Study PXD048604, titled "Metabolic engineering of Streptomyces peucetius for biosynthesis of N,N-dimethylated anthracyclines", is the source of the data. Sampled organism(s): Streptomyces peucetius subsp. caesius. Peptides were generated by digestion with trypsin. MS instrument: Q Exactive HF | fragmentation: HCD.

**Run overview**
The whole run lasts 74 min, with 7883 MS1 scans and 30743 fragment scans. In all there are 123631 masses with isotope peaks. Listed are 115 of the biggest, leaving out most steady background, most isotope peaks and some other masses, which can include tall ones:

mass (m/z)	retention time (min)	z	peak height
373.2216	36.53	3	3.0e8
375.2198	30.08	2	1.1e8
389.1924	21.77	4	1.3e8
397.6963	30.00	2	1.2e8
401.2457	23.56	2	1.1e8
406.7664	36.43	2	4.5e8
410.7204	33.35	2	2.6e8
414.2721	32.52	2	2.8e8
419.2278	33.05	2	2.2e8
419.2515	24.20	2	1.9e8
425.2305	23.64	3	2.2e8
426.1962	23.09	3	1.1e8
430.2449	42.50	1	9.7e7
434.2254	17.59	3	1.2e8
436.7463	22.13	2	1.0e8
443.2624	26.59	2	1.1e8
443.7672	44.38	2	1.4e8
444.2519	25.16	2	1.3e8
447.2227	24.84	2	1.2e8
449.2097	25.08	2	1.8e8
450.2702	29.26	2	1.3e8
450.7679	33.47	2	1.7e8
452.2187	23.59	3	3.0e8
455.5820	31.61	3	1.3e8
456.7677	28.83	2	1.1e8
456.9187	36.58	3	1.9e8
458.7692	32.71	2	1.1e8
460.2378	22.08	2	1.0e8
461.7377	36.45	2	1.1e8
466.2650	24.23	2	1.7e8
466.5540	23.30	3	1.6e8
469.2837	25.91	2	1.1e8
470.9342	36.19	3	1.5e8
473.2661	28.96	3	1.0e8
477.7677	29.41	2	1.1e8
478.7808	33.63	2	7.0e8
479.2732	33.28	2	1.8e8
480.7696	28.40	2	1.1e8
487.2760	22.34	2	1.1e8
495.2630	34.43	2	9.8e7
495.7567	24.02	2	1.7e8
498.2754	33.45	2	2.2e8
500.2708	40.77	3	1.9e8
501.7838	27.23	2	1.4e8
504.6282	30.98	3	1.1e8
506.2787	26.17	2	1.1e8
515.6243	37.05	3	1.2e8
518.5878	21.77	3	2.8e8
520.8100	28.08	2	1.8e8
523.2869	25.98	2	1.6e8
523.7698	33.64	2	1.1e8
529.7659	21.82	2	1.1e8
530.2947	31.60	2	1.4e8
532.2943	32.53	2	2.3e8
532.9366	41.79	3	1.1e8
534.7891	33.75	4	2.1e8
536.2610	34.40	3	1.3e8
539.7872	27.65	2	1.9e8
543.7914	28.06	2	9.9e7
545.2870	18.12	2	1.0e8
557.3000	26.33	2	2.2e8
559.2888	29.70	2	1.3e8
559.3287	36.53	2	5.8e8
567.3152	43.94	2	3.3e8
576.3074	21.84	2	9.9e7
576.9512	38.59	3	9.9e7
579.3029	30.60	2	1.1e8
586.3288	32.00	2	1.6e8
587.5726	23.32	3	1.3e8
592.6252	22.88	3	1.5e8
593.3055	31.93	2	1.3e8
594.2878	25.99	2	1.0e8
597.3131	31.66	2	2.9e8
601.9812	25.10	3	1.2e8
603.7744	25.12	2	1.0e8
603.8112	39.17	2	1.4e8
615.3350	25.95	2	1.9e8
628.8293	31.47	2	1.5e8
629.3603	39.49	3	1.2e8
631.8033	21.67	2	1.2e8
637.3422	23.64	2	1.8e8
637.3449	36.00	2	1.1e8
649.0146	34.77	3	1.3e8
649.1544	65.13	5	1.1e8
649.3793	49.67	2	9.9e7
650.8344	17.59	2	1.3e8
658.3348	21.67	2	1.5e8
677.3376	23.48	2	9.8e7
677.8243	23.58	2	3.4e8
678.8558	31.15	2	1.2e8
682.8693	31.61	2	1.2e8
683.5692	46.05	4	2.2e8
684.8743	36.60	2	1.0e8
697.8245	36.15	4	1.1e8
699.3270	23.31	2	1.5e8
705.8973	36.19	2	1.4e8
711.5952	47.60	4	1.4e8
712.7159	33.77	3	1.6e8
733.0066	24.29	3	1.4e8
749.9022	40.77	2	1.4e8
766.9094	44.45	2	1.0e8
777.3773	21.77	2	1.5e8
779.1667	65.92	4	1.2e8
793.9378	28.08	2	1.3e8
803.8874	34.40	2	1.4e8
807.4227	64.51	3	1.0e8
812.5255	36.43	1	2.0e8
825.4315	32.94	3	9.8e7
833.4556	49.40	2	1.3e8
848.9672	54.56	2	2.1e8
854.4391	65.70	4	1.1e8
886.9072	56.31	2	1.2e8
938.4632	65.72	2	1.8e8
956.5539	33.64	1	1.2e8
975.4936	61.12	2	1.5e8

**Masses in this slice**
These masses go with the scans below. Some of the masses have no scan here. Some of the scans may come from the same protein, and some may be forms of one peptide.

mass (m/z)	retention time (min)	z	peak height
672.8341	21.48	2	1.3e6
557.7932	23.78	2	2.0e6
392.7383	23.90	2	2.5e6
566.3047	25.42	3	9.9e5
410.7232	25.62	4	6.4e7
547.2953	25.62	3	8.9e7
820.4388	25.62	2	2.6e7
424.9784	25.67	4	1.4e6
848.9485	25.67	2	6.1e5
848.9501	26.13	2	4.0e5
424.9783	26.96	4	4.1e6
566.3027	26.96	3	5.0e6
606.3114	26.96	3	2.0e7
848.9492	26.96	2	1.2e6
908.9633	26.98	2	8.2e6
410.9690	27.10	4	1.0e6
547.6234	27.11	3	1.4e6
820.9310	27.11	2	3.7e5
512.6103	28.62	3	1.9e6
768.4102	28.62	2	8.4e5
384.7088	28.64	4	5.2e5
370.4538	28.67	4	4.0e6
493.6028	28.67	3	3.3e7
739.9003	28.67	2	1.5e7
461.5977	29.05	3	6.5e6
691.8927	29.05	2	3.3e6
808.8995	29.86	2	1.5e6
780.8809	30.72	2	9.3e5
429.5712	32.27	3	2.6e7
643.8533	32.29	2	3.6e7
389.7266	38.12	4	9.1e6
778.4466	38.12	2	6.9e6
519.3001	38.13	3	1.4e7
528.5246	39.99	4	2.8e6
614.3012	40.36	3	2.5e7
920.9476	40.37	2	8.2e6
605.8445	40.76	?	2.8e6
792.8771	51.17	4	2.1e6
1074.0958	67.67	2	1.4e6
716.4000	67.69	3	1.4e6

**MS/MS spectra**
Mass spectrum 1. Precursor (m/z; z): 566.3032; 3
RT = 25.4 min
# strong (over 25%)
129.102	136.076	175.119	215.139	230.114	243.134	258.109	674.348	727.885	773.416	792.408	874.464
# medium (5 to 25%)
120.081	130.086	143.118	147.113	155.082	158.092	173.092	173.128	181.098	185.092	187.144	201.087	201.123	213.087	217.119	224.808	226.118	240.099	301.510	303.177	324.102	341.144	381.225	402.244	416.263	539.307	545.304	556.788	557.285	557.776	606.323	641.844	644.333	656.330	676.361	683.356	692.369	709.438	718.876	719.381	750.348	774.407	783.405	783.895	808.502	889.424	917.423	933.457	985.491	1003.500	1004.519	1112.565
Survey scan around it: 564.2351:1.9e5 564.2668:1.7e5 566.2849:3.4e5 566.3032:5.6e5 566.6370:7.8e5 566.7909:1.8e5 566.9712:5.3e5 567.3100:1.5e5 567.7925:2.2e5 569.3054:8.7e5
Candidate: LEATAVH(cam)ELHHNLR
Chance of being right: 55%
Runners-up: LEATAVHE(cam)LHHNLR [15%]
Localization is not certain.
Marked peaks, taking the likeliest candidate: y1 at 175.119; y3 at 402.244; y4 at 539.307; y5 at 676.361; y8 at 1112.565; y8++ at 556.788; y9++ at 606.323; y10++ at 641.844; y11++ at 692.369; y12++ at 727.885; y13++ at 792.408; b2 at 243.134; y1-NH3 at 158.092; y11-H2O++ at 683.356; y12-H2O++ at 718.876; y12-NH3++ at 719.381; y13-H2O++ at 783.405; y13-NH3++ at 783.895; a2 at 215.139

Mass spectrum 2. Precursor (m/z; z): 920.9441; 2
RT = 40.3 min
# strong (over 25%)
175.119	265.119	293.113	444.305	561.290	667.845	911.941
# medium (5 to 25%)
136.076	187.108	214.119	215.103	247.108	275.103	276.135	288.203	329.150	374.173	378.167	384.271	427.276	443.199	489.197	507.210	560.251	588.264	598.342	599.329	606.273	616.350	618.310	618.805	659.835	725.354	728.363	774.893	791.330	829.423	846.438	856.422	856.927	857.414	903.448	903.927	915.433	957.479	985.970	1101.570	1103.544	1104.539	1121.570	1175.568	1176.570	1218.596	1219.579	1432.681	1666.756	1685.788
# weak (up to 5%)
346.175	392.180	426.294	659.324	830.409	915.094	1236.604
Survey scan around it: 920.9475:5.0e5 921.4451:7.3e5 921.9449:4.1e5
Candidate: EYVDVNFQTEGDLRR
Chance of being right: 99%
Runners-up: none found
Source protein: Small ribosomal subunit protein uS13 (rpsM, A0ABY6IA36)
Marked peaks: y1 at 175.119; y3 at 444.305; y5 at 616.350; y7 at 846.438; y9 at 1121.570; y9++ at 561.290; y10++ at 618.310; y11++ at 667.845; y12++ at 725.354; y13++ at 774.893; y14++ at 856.422; b2 at 293.113; b3 at 392.180; b4 at 507.210; b5 at 606.273; b14 at 1666.756; y3-H2O at 426.294; y3-NH3 at 427.276; y5-H2O at 598.342; y5-NH3 at 599.329; y6-NH3 at 728.363; y7-NH3 at 829.423; y8-NH3 at 957.479; y9-H2O at 1103.544; y9-NH3 at 1104.539; y10-NH3 at 1218.596; y11-NH3++ at 659.324; y12-NH3 at 1432.681; b2-H2O at 275.103; b3-H2O at 374.173; b4-H2O at 489.197; b5-H2O at 588.264; a2 at 265.119; prec-H2O++ at 911.941; internal VD-CO at 187.108; internal VN at 214.119; internal VD at 215.103; internal FQ at 276.135; internal YVD at 378.167; Imm-Y at 136.076; y14++ iso1 at 856.927

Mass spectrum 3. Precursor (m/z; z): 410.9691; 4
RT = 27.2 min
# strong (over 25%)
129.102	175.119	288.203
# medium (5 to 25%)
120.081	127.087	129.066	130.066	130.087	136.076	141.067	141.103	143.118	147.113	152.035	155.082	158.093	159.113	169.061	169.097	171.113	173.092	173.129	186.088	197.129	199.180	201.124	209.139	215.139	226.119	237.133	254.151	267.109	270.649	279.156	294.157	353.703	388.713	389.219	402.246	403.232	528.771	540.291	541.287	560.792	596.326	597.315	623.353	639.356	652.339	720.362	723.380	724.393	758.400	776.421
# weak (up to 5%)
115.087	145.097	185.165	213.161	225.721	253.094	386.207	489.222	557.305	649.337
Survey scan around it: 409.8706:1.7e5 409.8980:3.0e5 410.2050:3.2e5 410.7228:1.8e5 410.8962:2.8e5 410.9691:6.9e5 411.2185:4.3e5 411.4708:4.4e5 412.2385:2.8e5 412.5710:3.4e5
Candidate: LEATAVHELHHN(deam)LR
Chance of being right: 85%
Runners-up: none found
Marked peaks: y1 at 175.119; y2 at 288.203; y3 at 403.232; y4 at 540.291; y4++ at 270.649; y8++ at 528.771; y1-NH3 at 158.093; y3-NH3 at 386.207; a2 at 215.139

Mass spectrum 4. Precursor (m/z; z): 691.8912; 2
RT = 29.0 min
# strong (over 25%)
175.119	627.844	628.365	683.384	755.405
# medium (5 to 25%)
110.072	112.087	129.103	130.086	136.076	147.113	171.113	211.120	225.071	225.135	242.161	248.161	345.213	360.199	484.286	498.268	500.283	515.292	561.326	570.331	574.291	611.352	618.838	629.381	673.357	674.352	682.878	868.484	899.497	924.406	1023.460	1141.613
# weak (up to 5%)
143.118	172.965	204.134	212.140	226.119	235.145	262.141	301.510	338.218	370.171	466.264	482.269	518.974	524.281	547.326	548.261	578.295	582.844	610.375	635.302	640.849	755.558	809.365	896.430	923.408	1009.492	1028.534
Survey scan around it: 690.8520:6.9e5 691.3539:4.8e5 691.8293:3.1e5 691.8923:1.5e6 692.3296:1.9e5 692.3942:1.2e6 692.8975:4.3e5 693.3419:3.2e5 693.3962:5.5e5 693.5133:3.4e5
Candidate: AR(me)LEGVDLPRDK
Chance of being right: 90%
Runners-up: none found
Source protein: Small ribosomal subunit protein uS13 (rpsM, A0ABY6IA36)
Marked peaks: y1 at 147.113; y2 at 262.141; y4 at 515.292; y8 at 899.497; y9 at 1028.534; y10 at 1141.613; b2 at 242.161; b4 at 484.286; b7 at 755.405; b8 at 868.484; b10++ at 561.326; b11++ at 618.838; y1-H2O at 129.103; y1-NH3 at 130.086; y4-NH3 at 498.268; y5-H2O at 610.375; y5-NH3 at 611.352; b2-NH3 at 225.135; b3-NH3 at 338.218; b5-NH3 at 524.281; prec-H2O++ at 682.878; prec-NH3++ at 683.384; internal DLPR at 482.269; Imm-R-NH3 at 112.087

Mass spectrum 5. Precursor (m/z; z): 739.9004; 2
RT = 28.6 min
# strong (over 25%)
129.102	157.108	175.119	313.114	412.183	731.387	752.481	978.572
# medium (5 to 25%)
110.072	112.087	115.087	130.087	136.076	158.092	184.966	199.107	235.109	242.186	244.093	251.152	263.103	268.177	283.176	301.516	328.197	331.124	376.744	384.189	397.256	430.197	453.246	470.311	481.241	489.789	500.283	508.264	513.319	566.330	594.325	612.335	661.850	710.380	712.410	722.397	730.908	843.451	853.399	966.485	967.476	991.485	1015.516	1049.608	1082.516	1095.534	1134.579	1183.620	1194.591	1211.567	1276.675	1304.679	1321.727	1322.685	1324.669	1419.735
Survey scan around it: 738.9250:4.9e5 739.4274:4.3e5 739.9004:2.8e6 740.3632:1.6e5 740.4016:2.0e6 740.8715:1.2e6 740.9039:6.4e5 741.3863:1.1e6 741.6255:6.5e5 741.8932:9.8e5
Candidate: RKVEIGC(cam)YQGLR
Chance of being right: 99%
Runners-up: none found
Source protein: Small ribosomal subunit protein uS13 (rpsM, A0ABY6IA36)
Marked peaks: y1 at 175.119; y7 at 853.399; y8 at 966.485; y9 at 1095.534; y10 at 1194.591; y11 at 1322.685; y11++ at 661.850; b4 at 513.319; b7 at 843.451; b9 at 1134.579; b11 at 1304.679; y1-H2O at 157.108; y1-NH3 at 158.092; y3-NH3 at 328.197; b2-NH3 at 268.177; prec-NH3++ at 731.387; Imm-R-NH3 at 112.087; Imm-Y at 136.076

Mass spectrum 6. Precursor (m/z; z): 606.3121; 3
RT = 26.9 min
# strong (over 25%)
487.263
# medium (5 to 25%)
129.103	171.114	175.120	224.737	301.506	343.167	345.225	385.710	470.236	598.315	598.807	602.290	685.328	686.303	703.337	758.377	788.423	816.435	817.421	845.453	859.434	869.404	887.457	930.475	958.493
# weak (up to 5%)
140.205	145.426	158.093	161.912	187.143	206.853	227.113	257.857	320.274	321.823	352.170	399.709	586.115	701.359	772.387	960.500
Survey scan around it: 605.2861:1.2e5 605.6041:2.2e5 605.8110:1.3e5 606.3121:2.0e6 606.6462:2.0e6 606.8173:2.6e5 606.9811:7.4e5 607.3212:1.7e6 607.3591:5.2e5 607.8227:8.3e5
Candidate: TRSQETLAATGVDPNTR
Chance of being right: 99%
Runners-up: none found
Source protein: Small ribosomal subunit protein uS13 (rpsM, A0ABY6IA36)
Marked peaks: y1 at 175.120; y4 at 487.263; y6 at 701.359; y7 at 758.377; y8 at 859.434; y9 at 930.475; b5 at 602.290; b6 at 703.337; b6++ at 352.170; b7 at 816.435; b8 at 887.457; b9 at 958.493; y1-NH3 at 158.093; y4-NH3 at 470.236; b6-H2O at 685.328; b6-NH3 at 686.303; b6-H2O++ at 343.167; b7-H2O++ at 399.709; a7 at 788.423

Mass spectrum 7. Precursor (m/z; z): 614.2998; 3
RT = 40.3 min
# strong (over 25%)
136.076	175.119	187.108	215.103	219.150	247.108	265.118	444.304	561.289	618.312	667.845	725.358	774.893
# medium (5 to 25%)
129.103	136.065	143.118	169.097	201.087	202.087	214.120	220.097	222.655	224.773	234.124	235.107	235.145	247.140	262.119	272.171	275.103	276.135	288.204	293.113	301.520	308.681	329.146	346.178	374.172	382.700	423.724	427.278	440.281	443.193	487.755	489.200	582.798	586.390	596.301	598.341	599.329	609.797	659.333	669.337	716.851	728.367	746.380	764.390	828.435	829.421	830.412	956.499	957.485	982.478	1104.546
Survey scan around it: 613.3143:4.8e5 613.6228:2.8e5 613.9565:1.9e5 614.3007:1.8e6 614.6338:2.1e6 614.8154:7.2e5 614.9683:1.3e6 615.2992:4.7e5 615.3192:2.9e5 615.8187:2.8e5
Same neutral mass as scan 2, at another charge and at about the same time. Shared peaks include scan 2's b2, y1, y3, y9++, y10++, y11++, y12++ and y13++.
Candidate: EYVDVNFQTEGDLRR
Chance of being right: 99%
Runners-up: none found
Source protein: Small ribosomal subunit protein uS13 (rpsM, A0ABY6IA36)
Marked peaks: y1 at 175.119; y3 at 444.304; y3++ at 222.655; y5++ at 308.681; y7++ at 423.724; y8++ at 487.755; y9++ at 561.289; y10++ at 618.312; y11++ at 667.845; y12++ at 725.358; y13++ at 774.893; b2 at 293.113; y3-NH3 at 427.278; y5-H2O at 598.341; y5-NH3 at 599.329; y6-NH3 at 728.367; y7-H2O at 828.435; y7-NH3 at 829.421; y8-H2O at 956.499; y9-NH3 at 1104.546; y10-NH3++ at 609.797; y11-NH3++ at 659.333; y12-NH3++ at 716.851; b2-H2O at 275.103; b3-H2O at 374.172; b4-H2O at 489.200; a2 at 265.118; internal VD-CO at 187.108; internal VN at 214.120; internal VD at 215.103; internal NF-CO at 234.124; internal NF at 262.119; internal FQ at 276.135; internal DVN at 329.146; Imm-Y at 136.076

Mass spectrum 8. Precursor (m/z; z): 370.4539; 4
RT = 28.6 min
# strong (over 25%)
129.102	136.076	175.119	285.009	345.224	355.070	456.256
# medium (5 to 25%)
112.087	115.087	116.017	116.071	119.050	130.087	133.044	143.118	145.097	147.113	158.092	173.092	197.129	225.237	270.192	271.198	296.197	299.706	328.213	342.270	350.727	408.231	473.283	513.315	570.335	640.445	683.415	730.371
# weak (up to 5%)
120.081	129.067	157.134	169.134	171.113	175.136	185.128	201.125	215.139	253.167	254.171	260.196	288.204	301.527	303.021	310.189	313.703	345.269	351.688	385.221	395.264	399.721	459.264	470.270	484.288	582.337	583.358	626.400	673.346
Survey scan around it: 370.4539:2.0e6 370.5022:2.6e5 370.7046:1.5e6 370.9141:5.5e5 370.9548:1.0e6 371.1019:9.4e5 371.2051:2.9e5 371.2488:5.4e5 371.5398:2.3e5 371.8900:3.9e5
Candidate: RKVEIGC(cam)YQGLR
Chance of being right: 99%
Runners-up: none found
Source protein: Small ribosomal subunit protein uS13 (rpsM, A0ABY6IA36)
Marked peaks: y1 at 175.119; y2 at 288.204; y3 at 345.224; y4 at 473.283; b4 at 513.315; b5 at 626.400; b5++ at 313.703; b6 at 683.415; y1-NH3 at 158.092; y2-H2O at 270.192; y4-NH3 at 456.256; Imm-R-NH3 at 112.087; Imm-C(cam) at 133.044; Imm-Y at 136.076

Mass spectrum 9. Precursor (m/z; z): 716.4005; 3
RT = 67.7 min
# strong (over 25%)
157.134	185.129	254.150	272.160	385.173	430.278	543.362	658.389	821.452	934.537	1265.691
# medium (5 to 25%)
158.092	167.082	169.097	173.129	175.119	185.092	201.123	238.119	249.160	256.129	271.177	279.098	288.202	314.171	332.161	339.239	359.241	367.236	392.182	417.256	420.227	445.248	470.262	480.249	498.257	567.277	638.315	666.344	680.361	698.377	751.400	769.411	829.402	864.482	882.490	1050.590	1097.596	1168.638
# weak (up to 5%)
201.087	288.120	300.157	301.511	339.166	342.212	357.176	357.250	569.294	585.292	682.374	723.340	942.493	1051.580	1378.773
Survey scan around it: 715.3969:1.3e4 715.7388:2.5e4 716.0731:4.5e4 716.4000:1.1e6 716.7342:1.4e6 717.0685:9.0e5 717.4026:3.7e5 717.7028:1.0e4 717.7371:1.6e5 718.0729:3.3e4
Candidate: none found

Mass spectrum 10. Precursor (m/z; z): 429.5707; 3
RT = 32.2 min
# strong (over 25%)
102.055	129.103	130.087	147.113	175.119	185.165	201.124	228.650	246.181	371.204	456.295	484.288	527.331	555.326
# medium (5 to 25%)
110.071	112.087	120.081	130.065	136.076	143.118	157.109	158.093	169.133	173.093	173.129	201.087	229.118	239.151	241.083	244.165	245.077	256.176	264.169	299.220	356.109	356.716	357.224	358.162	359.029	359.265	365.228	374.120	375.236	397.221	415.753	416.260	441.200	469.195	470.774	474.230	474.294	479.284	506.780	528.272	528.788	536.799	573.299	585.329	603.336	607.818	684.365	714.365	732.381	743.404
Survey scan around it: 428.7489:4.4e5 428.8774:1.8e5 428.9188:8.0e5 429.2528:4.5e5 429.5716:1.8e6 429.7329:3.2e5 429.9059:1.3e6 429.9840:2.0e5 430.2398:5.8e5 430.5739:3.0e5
Candidate: VRDLAEEDLVK
Chance of being right: 99%
Runners-up: none found
Source protein: Small ribosomal subunit protein uS13 (rpsM, A0ABY6IA36)
Marked peaks: y1 at 147.113; y2 at 246.181; y3 at 359.265; y4 at 474.294; y5 at 603.336; y6 at 732.381; b2 at 256.176; b3 at 371.204; b4 at 484.288; b5 at 555.326; b6 at 684.365; y1-H2O at 129.103; y1-NH3 at 130.087; y5-H2O at 585.329; y6-H2O at 714.365; b2-NH3 at 239.151; b2-NH3++ at 120.081; a4 at 456.295; a5 at 527.331; internal EED-H2O at 356.109; internal EDL at 358.162; internal EED at 374.120; Imm-E at 102.055; Imm-R-NH3 at 112.087

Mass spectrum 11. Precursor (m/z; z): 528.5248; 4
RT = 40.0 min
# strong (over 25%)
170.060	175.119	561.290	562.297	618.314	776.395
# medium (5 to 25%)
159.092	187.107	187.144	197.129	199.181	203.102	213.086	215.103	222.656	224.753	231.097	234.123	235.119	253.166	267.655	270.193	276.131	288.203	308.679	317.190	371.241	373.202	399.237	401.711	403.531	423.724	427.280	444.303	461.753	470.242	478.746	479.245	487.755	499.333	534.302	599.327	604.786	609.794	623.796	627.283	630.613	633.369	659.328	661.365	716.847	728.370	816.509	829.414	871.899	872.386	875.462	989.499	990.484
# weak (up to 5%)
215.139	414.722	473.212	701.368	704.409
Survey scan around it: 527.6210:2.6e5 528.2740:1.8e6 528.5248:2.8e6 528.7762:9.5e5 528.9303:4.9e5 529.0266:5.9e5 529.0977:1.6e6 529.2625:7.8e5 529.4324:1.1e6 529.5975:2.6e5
Candidate: IREYVDVNFQTEGDLRR via the M+1 peak
Chance of being right: 99%
Runners-up: none found
Source protein: Small ribosomal subunit protein uS13 (rpsM, A0ABY6IA36)
Marked peaks: y1 at 175.119; y3 at 444.303; y3++ at 222.656; y5++ at 308.679; y6++ at 373.202; y7++ at 423.724; y8++ at 487.755; y9++ at 561.290; y10++ at 618.314; b2 at 270.193; b3 at 399.237; b4 at 562.297; b5 at 661.365; b6 at 776.395; b7 at 875.462; b8 at 989.499; y3-NH3 at 427.280; y5-NH3 at 599.327; y6-NH3 at 728.370; y7-NH3 at 829.414; y7-H2O++ at 414.722; y8-H2O++ at 478.746; y8-NH3++ at 479.245; y10-NH3++ at 609.794; y11-NH3++ at 659.328; y12-NH3++ at 716.847; y16-NH3++ at 990.484; b2-NH3 at 253.166; a3 at 371.241; a4 at 534.302; a5 at 633.369; internal VD-CO at 187.107; internal TE-CO at 203.102; internal TE-H2O at 213.086; internal VD at 215.103; internal TE at 231.097

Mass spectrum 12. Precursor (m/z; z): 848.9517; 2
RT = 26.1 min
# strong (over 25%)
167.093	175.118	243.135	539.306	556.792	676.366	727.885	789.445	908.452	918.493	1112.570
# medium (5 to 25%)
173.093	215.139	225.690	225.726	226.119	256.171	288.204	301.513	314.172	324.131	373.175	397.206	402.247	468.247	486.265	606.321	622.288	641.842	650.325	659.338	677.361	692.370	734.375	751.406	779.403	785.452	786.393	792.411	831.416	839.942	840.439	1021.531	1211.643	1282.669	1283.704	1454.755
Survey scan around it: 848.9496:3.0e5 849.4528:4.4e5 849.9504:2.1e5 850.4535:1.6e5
Compared with scan 3, the neutral mass is about 56.04 Da heavier. The peaks in common include that scan's y1 and y2. Shifted by that mass, divided by the ion's charge: scan 3's y8++ to 556.792.
Candidate: LEATAVH(cam)ELHHNLR
Chance of being right: 90%
Runners-up: none found
Marked peaks: y1 at 175.118; y2 at 288.204; y3 at 402.247; y4 at 539.306; y5 at 676.366; y6 at 789.445; y7 at 918.493; y8 at 1112.570; y8++ at 556.792; y9 at 1211.643; y9++ at 606.321; y10 at 1282.669; y10++ at 641.842; y11++ at 692.370; y12 at 1454.755; y12++ at 727.885; y13++ at 792.411; b2 at 243.135; b3 at 314.172; b5 at 486.265; b7 at 779.403; b8 at 908.452; b9 at 1021.531; y5-NH3 at 659.338; b4-H2O at 397.206; b5-H2O at 468.247; a2 at 215.139; prec-H2O++ at 839.942; prec-NH3++ at 840.439; internal AT at 173.093; internal H(cam)E at 324.131; internal EATA at 373.175

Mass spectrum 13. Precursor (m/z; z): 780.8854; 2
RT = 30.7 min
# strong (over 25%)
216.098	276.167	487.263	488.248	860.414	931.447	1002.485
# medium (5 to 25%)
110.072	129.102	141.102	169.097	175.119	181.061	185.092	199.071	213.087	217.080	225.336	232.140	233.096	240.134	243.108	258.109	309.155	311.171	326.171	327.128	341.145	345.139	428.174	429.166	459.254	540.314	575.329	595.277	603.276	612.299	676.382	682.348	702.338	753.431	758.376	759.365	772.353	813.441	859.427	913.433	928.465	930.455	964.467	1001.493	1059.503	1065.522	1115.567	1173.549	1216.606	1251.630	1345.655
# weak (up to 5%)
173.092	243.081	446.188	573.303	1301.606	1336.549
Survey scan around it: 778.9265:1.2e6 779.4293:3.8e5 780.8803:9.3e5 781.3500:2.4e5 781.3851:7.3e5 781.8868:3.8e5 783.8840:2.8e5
Candidate: SQETLAATGVDPN(deam)TR
Chance of being right: 90%
Runners-up: none found
Source protein: Small ribosomal subunit protein uS13 (rpsM, A0ABY6IA36)
Marked peaks: y1 at 175.119; y2 at 276.167; y4 at 488.248; y5 at 603.276; y6 at 702.338; y7 at 759.365; y8 at 860.414; y9 at 931.447; y10 at 1002.485; y11 at 1115.567; y12 at 1216.606; y13 at 1345.655; b2 at 216.098; b3 at 345.139; b4 at 446.188; b9 at 859.427; y9-H2O at 913.433; b2-NH3 at 199.071; b3-H2O at 327.128; b4-H2O at 428.174; b4-NH3 at 429.166; b6-H2O at 612.299; prec-NH3++ at 772.353; internal AT at 173.092; internal DP-CO at 185.092; internal DP at 213.087; internal N(deam)T at 217.080; internal QE at 258.109

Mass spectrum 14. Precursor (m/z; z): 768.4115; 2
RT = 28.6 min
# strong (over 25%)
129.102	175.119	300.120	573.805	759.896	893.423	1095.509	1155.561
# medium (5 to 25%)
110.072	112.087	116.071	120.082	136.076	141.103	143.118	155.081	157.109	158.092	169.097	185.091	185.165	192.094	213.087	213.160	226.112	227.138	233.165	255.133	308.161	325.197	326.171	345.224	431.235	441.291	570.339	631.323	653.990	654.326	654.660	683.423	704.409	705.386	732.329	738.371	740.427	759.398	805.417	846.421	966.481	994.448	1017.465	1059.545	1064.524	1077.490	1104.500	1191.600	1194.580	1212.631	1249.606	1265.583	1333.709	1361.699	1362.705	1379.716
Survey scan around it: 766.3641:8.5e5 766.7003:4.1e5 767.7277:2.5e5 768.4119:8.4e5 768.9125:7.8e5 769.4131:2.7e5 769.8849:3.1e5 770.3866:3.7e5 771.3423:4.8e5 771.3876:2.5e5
Against scan 8, the neutral mass is about 57.02 Da heavier. Recurring here: scan 8's y1 and y3. Shifted by that mass: that scan's b4 to 570.339, b5 to 683.423, b6 to 740.427.
Candidate: RK(cam)VEIGC(cam)YQGLR
Chance of being right: 90%
Runners-up: none found
Source protein: Small ribosomal subunit protein uS13 (rpsM, A0ABY6IA36)
Marked peaks: y1 at 175.119; y3 at 345.224; y8 at 966.481; y9 at 1095.509; y10 at 1194.580; y11 at 1379.716; b3 at 441.291; b4 at 570.339; b5 at 683.423; b6 at 740.427; b9 at 1191.600; b11 at 1361.699; y1-H2O at 157.109; y1-NH3 at 158.092; y11-NH3 at 1362.705; b2-NH3 at 325.197; a11 at 1333.709; prec-H2O++ at 759.398; prec-NH3++ at 759.896; Imm-R-NH3 at 112.087; Imm-Y at 136.076

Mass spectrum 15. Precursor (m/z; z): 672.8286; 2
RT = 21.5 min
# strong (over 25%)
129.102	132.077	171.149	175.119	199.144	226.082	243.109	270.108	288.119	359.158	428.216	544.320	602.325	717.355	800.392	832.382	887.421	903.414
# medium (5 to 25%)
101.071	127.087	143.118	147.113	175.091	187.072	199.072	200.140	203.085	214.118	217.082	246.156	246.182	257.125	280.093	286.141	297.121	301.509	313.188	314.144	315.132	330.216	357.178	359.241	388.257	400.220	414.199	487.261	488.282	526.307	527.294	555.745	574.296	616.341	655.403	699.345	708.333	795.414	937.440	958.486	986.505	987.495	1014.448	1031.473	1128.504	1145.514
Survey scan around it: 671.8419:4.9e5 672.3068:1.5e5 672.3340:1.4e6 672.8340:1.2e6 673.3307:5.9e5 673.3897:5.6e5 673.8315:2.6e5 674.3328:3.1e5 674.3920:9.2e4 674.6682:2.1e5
Candidate: DTAAVSPESPSAGR
Chance of being right: 90%
Runners-up: none found
Marked peaks: y1 at 175.119; y5 at 487.261; y6 at 574.296; y8 at 800.392; y9 at 887.421; b2 at 217.082; b3 at 288.119; b4 at 359.158; b2-H2O at 199.072; b3-H2O at 270.108; b10-H2O at 937.440

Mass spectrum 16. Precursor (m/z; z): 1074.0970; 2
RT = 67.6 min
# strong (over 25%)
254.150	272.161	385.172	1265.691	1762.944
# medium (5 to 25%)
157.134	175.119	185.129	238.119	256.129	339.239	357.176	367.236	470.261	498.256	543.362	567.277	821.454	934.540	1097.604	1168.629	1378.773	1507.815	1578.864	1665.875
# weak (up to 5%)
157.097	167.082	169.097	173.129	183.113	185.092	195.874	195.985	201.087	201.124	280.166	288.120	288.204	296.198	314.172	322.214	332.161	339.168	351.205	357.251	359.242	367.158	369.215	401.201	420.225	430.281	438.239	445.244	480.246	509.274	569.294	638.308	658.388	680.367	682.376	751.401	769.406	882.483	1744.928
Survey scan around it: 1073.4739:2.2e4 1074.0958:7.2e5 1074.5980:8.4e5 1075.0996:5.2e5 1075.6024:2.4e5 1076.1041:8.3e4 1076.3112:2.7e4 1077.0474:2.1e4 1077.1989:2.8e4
Candidate: no confident match

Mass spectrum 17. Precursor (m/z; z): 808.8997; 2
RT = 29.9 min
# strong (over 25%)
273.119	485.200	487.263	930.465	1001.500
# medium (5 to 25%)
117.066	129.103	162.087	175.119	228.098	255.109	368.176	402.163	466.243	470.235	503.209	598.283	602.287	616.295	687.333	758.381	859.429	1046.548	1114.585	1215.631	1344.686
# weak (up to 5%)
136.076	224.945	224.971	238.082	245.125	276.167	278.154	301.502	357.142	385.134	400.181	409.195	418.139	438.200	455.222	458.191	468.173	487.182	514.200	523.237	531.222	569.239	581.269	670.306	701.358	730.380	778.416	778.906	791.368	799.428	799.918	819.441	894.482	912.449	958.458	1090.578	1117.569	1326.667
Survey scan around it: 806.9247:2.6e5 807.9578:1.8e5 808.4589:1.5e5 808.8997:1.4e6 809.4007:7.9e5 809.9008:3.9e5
Compared with scan 6, the neutral mass is about 200.13 Da lighter. The peaks in common include scan 6's y1, y4, y6 and y9. Moved by the same mass: scan 6's b5 to 402.163 (b3 here), b6 to 503.209 (b4 here), b7 to 616.295 (b5 here), b8 to 687.333 (b6 here), b9 to 758.381 (b7 here).
Candidate: (cam)-SQETLAATGVDPNTR
Chance of being right: 70%
Runners-up: none found
Source protein: Small ribosomal subunit protein uS13 (rpsM, A0ABY6IA36), if the peptide is right
Marked peaks: y1 at 175.119; y2 at 276.167; y4 at 487.263; y5 at 602.287; y6 at 701.358; y9 at 930.465; y10 at 1001.500; y11 at 1114.585; y12 at 1215.631; y13 at 1344.686; b2 at 273.119; b3 at 402.163; b4 at 503.209; b5 at 616.295; b6 at 687.333; b7 at 758.381; b8 at 859.429; y4-NH3 at 470.235; y9-H2O at 912.449; y13-H2O at 1326.667; b2-H2O at 255.109; b3-NH3 at 385.134; b4-H2O at 485.200; b5-H2O at 598.283; b6-NH3 at 670.306; a1 at 117.066; a2 at 245.125

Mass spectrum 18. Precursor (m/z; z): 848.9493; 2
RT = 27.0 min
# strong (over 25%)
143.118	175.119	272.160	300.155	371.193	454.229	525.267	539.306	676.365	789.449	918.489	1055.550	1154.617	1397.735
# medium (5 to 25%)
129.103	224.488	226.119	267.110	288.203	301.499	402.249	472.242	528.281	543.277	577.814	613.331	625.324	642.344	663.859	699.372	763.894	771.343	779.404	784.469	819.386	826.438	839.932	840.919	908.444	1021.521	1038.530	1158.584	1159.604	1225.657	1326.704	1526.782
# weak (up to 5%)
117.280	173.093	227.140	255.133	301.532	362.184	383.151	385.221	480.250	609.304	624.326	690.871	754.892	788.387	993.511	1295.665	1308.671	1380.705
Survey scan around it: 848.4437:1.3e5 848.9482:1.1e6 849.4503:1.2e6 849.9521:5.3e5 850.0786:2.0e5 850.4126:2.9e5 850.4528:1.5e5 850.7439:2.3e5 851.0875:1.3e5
The same precursor as scan 12. A modification may sit on another residue here, which would move the fragments between the two sites. The peaks in common include that scan's b9, y1, y2, y3, y4, y5, y6 and y7.
Candidate: (cam)-LEATAVHELHHNLR
Chance of being right: 90%
Runners-up: none found
Marked peaks: y1 at 175.119; y2 at 288.203; y3 at 402.249; y4 at 539.306; y5 at 676.365; y6 at 789.449; y7 at 918.489; y8 at 1055.550; y8++ at 528.281; y9 at 1154.617; y9++ at 577.814; y10 at 1225.657; y10++ at 613.331; y11 at 1326.704; y11++ at 663.859; y12 at 1397.735; y12++ at 699.372; y13 at 1526.782; y13++ at 763.894; b2 at 300.155; b3 at 371.193; b4 at 472.242; b5 at 543.277; b6 at 642.344; b7 at 779.404; b8 at 908.444; b9 at 1021.521; b10 at 1158.584; y3-NH3 at 385.221; y8-NH3 at 1038.530; y12-NH3 at 1380.705; y13-H2O++ at 754.892; b4-H2O at 454.229; b5-H2O at 525.267; a1 at 143.118; a2 at 272.160; prec-H2O++ at 839.932; internal AT at 173.093; internal HE at 267.110

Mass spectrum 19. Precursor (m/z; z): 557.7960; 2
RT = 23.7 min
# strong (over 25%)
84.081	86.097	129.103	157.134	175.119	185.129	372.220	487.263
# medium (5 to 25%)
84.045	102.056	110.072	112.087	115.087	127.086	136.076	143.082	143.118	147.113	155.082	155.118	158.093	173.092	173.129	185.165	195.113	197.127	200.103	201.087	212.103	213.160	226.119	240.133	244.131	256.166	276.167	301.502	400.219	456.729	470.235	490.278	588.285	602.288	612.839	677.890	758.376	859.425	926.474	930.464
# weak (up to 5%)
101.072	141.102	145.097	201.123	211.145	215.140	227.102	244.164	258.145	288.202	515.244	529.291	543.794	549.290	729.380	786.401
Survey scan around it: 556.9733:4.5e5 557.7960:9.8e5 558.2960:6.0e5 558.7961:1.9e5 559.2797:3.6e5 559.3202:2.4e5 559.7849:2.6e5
Against scan 6, the neutral mass is about 702.34 Da lighter. Recurring here: that scan's y1, y4, y7, y8 and y9.
Candidate: LAATGVDPNTR
Chance of being right: 99%
Runners-up: none found
Source protein: Small ribosomal subunit protein uS13 (rpsM, A0ABY6IA36)
Marked peaks: y1 at 175.119; y2 at 276.167; y4 at 487.263; y5 at 602.288; y7 at 758.376; y8 at 859.425; y9 at 930.464; b2 at 185.129; b3 at 256.166; y1-NH3 at 158.093; y4-NH3 at 470.235; y9-H2O++ at 456.729; a2 at 157.134; internal AAT-H2O at 226.119; internal TGV-H2O at 240.133; internal AAT at 244.131; internal TGV at 258.145; Imm-L/I at 86.097; Imm-R-NH3 at 112.087

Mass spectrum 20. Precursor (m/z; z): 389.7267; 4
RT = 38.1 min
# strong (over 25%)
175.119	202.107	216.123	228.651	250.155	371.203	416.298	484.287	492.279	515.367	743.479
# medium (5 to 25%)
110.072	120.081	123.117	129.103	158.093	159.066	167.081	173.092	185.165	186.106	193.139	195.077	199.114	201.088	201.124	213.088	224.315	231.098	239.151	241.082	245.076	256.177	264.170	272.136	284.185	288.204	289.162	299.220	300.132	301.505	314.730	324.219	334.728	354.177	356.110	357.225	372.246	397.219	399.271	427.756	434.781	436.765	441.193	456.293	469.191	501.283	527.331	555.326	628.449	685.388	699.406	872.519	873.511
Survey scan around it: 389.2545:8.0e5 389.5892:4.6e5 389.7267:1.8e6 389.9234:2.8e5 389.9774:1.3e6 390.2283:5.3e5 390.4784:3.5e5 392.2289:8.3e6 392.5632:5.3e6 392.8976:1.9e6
Compared with scan 10, this peptide measures about 269.19 Da heavier. Recurring here: that scan's b2, b3, b4 and b5. Moved by the same mass: scan 10's y1 to 416.298 (y3 here), y2 to 515.367 (y4 here), y3 to 628.449 (y5 here), y4 to 743.479 (y6 here), y5 to 872.519 (y7 here).
Candidate: VRDLAEEDLVKIR
Chance of being right: 99%
Runners-up: none found
Source protein: Small ribosomal subunit protein uS13 (rpsM, A0ABY6IA36)
Marked peaks: y1 at 175.119; y2 at 288.204; y3 at 416.298; y4 at 515.367; y5 at 628.449; y5++ at 314.730; y6 at 743.479; y6++ at 372.246; y7 at 872.519; y7++ at 436.765; y8++ at 501.283; b2 at 256.177; b3 at 371.203; b3++ at 186.106; b4 at 484.287; b5 at 555.326; y1-NH3 at 158.093; y3-NH3 at 399.271; y7-H2O++ at 427.756; y8-H2O++ at 492.279; b2-NH3 at 239.151; b2-NH3++ at 120.081; b3-NH3 at 354.177; a4 at 456.293; a5 at 527.331; internal AE-CO at 173.092; internal AE at 201.088; internal ED at 245.076; internal RD at 272.136

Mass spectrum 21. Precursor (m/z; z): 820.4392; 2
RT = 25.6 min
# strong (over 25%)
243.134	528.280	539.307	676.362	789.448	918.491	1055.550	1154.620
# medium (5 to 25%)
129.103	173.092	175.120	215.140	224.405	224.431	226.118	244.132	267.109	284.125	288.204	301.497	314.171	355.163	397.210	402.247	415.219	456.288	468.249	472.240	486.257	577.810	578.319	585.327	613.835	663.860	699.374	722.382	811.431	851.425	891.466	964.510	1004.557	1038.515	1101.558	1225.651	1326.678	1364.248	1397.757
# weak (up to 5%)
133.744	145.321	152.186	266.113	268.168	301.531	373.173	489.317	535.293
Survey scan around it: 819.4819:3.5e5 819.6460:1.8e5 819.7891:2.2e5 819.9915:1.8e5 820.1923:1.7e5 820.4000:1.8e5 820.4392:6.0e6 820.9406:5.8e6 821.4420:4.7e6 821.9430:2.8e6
Compared with scan 18, the neutral mass is about 57.02 Da lighter. The peaks in common include scan 18's y8, y8++, y9, y9++, y10, y11++, y12 and y12++. Moved by the same mass: scan 18's b2 to 243.134, b3 to 314.171, b4 to 415.219, b5 to 486.257, b6 to 585.327.
Candidate: LEATAVHELHHNLR
Chance of being right: 99%
Runners-up: none found
Marked peaks: y1 at 175.120; y2 at 288.204; y3 at 402.247; y4 at 539.307; y5 at 676.362; y6 at 789.448; y7 at 918.491; y8 at 1055.550; y8++ at 528.280; y9 at 1154.620; y9++ at 577.810; y10 at 1225.651; y11++ at 663.860; y12 at 1397.757; y12++ at 699.374; b2 at 243.134; b3 at 314.171; b4 at 415.219; b5 at 486.257; b6 at 585.327; b7 at 722.382; b8 at 851.425; b9 at 964.510; b10 at 1101.558; y8-NH3 at 1038.515; b4-H2O at 397.210; b5-H2O at 468.249; a2 at 215.140; prec-H2O++ at 811.431; internal AT at 173.092; internal HE at 267.109; internal EATA at 373.173

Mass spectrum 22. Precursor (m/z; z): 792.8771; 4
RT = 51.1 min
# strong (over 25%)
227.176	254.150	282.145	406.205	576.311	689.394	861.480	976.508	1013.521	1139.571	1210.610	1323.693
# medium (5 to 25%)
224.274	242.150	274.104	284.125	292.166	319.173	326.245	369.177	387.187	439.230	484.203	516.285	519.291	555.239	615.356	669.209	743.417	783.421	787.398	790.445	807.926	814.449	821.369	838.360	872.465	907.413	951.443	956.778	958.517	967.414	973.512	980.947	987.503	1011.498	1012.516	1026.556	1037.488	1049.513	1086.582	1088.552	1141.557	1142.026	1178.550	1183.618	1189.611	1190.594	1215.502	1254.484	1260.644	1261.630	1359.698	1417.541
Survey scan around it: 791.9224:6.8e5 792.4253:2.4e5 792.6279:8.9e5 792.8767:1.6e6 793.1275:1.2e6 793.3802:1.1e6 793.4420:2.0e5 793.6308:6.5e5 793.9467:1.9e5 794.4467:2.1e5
Candidate: EAVSDALQAHDEN(deam)GDYKLAYDATLGLSGSR via the M+1 peak
Chance of being right: 85%
Runners-up: none found
Marked peaks: y3 at 319.173; y4 at 406.205; y5 at 519.291; y6 at 576.311; y7 at 689.394; y8 at 790.445; y9 at 861.480; y10 at 976.508; y11 at 1139.571; y12 at 1210.610; y13 at 1323.693; y15++ at 807.926; y21++ at 1142.026; y27+++ at 956.778; b4 at 387.187; b3-H2O at 282.145; b4-H2O at 369.177; b5-H2O at 484.203; b6-H2O at 555.239; internal LQ at 242.150; internal SDA at 274.104; internal YK at 292.166

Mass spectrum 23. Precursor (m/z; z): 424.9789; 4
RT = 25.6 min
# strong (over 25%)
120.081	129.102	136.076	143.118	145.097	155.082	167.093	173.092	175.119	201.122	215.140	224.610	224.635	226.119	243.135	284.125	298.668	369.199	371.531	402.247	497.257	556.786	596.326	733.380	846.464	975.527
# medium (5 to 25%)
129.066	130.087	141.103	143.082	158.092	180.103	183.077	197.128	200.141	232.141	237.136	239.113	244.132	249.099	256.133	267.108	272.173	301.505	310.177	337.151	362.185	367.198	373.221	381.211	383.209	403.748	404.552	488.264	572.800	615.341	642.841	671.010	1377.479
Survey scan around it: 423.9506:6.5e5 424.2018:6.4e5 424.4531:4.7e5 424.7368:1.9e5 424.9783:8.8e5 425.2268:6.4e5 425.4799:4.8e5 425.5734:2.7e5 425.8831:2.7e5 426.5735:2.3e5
Same neutral mass as scan 12, in a different charge state. A modification may sit on another residue here, which would move the fragments between the two sites. Shared peaks include scan 12's b2, y1, y3 and y8++.
Candidate: LEATAVHELHH(cam)NLR
Chance of being right: 90%
Runners-up: none found
Marked peaks: y1 at 175.119; y3 at 402.247; y4 at 596.326; y4++ at 298.668; y5 at 733.380; y5++ at 367.198; y6 at 846.464; y7 at 975.527; y7++ at 488.264; y8++ at 556.786; y8+++ at 371.531; y9+++ at 404.552; b2 at 243.135; y1-NH3 at 158.092; a2 at 215.140; internal ATA-H2O at 226.119; internal ATA at 244.132

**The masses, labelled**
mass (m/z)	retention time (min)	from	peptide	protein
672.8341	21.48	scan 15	DTAAVSPESPSAGR	-
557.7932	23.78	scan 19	LAATGVDPNTR	rpsM
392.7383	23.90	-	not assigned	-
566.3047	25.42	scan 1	LEATAVH(cam)ELHHNLR (uncertain)	-
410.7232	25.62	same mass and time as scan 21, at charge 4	LEATAVHELHHNLR	-
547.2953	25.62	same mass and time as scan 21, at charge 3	LEATAVHELHHNLR	-
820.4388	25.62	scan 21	LEATAVHELHHNLR	-
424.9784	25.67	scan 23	LEATAVHELHH(cam)NLR	-
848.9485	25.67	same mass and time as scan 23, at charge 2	LEATAVHELHH(cam)NLR	-
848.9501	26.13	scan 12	LEATAVH(cam)ELHHNLR	-
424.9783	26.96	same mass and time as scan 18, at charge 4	(cam)-LEATAVHELHHNLR	-
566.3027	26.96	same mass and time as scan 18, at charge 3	(cam)-LEATAVHELHHNLR	-
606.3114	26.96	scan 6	TRSQETLAATGVDPNTR	rpsM
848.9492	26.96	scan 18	(cam)-LEATAVHELHHNLR	-
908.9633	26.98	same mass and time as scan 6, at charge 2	TRSQETLAATGVDPNTR	rpsM
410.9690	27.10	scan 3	LEATAVHELHHN(deam)LR	-
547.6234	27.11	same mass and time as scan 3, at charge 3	LEATAVHELHHN(deam)LR	-
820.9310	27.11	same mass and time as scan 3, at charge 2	LEATAVHELHHN(deam)LR	-
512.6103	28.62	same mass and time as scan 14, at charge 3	RK(cam)VEIGC(cam)YQGLR	rpsM
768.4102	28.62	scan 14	RK(cam)VEIGC(cam)YQGLR	rpsM
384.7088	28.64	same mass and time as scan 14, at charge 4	RK(cam)VEIGC(cam)YQGLR	rpsM
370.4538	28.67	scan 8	RKVEIGC(cam)YQGLR	rpsM
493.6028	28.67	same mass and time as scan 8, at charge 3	RKVEIGC(cam)YQGLR	rpsM
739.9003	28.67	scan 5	RKVEIGC(cam)YQGLR	rpsM
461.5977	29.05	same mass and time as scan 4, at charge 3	AR(me)LEGVDLPRDK	rpsM
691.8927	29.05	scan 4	AR(me)LEGVDLPRDK	rpsM
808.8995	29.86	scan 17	(cam)-SQETLAATGVDPNTR (uncertain)	rpsM, if the peptide is right
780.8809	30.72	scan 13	SQETLAATGVDPN(deam)TR	rpsM
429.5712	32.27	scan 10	VRDLAEEDLVK	rpsM
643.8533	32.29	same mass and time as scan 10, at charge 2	VRDLAEEDLVK	rpsM
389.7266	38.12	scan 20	VRDLAEEDLVKIR	rpsM
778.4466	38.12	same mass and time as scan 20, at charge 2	VRDLAEEDLVKIR	rpsM
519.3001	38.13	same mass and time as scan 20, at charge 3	VRDLAEEDLVKIR	rpsM
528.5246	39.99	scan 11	IREYVDVNFQTEGDLRR via the M+1 peak	rpsM
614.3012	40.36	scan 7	EYVDVNFQTEGDLRR	rpsM
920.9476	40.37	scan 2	EYVDVNFQTEGDLRR	rpsM
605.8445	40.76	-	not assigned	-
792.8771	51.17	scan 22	EAVSDALQAHDEN(deam)GDYKLAYDATLGLSGSR via the M+1 peak	-
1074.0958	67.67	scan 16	not assigned	-
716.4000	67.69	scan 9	not assigned	-

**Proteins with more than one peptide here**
- Scans 2, 4, 5, 6, 7, 8, 10, 11, 13, 14, 19 and 20: 9 peptides of Small ribosomal subunit protein uS13 (rpsM, A0ABY6IA36). These scans cover residues 2-13, 28-72 and 80-91 of its 126 residues. Scan 17 may belong here too.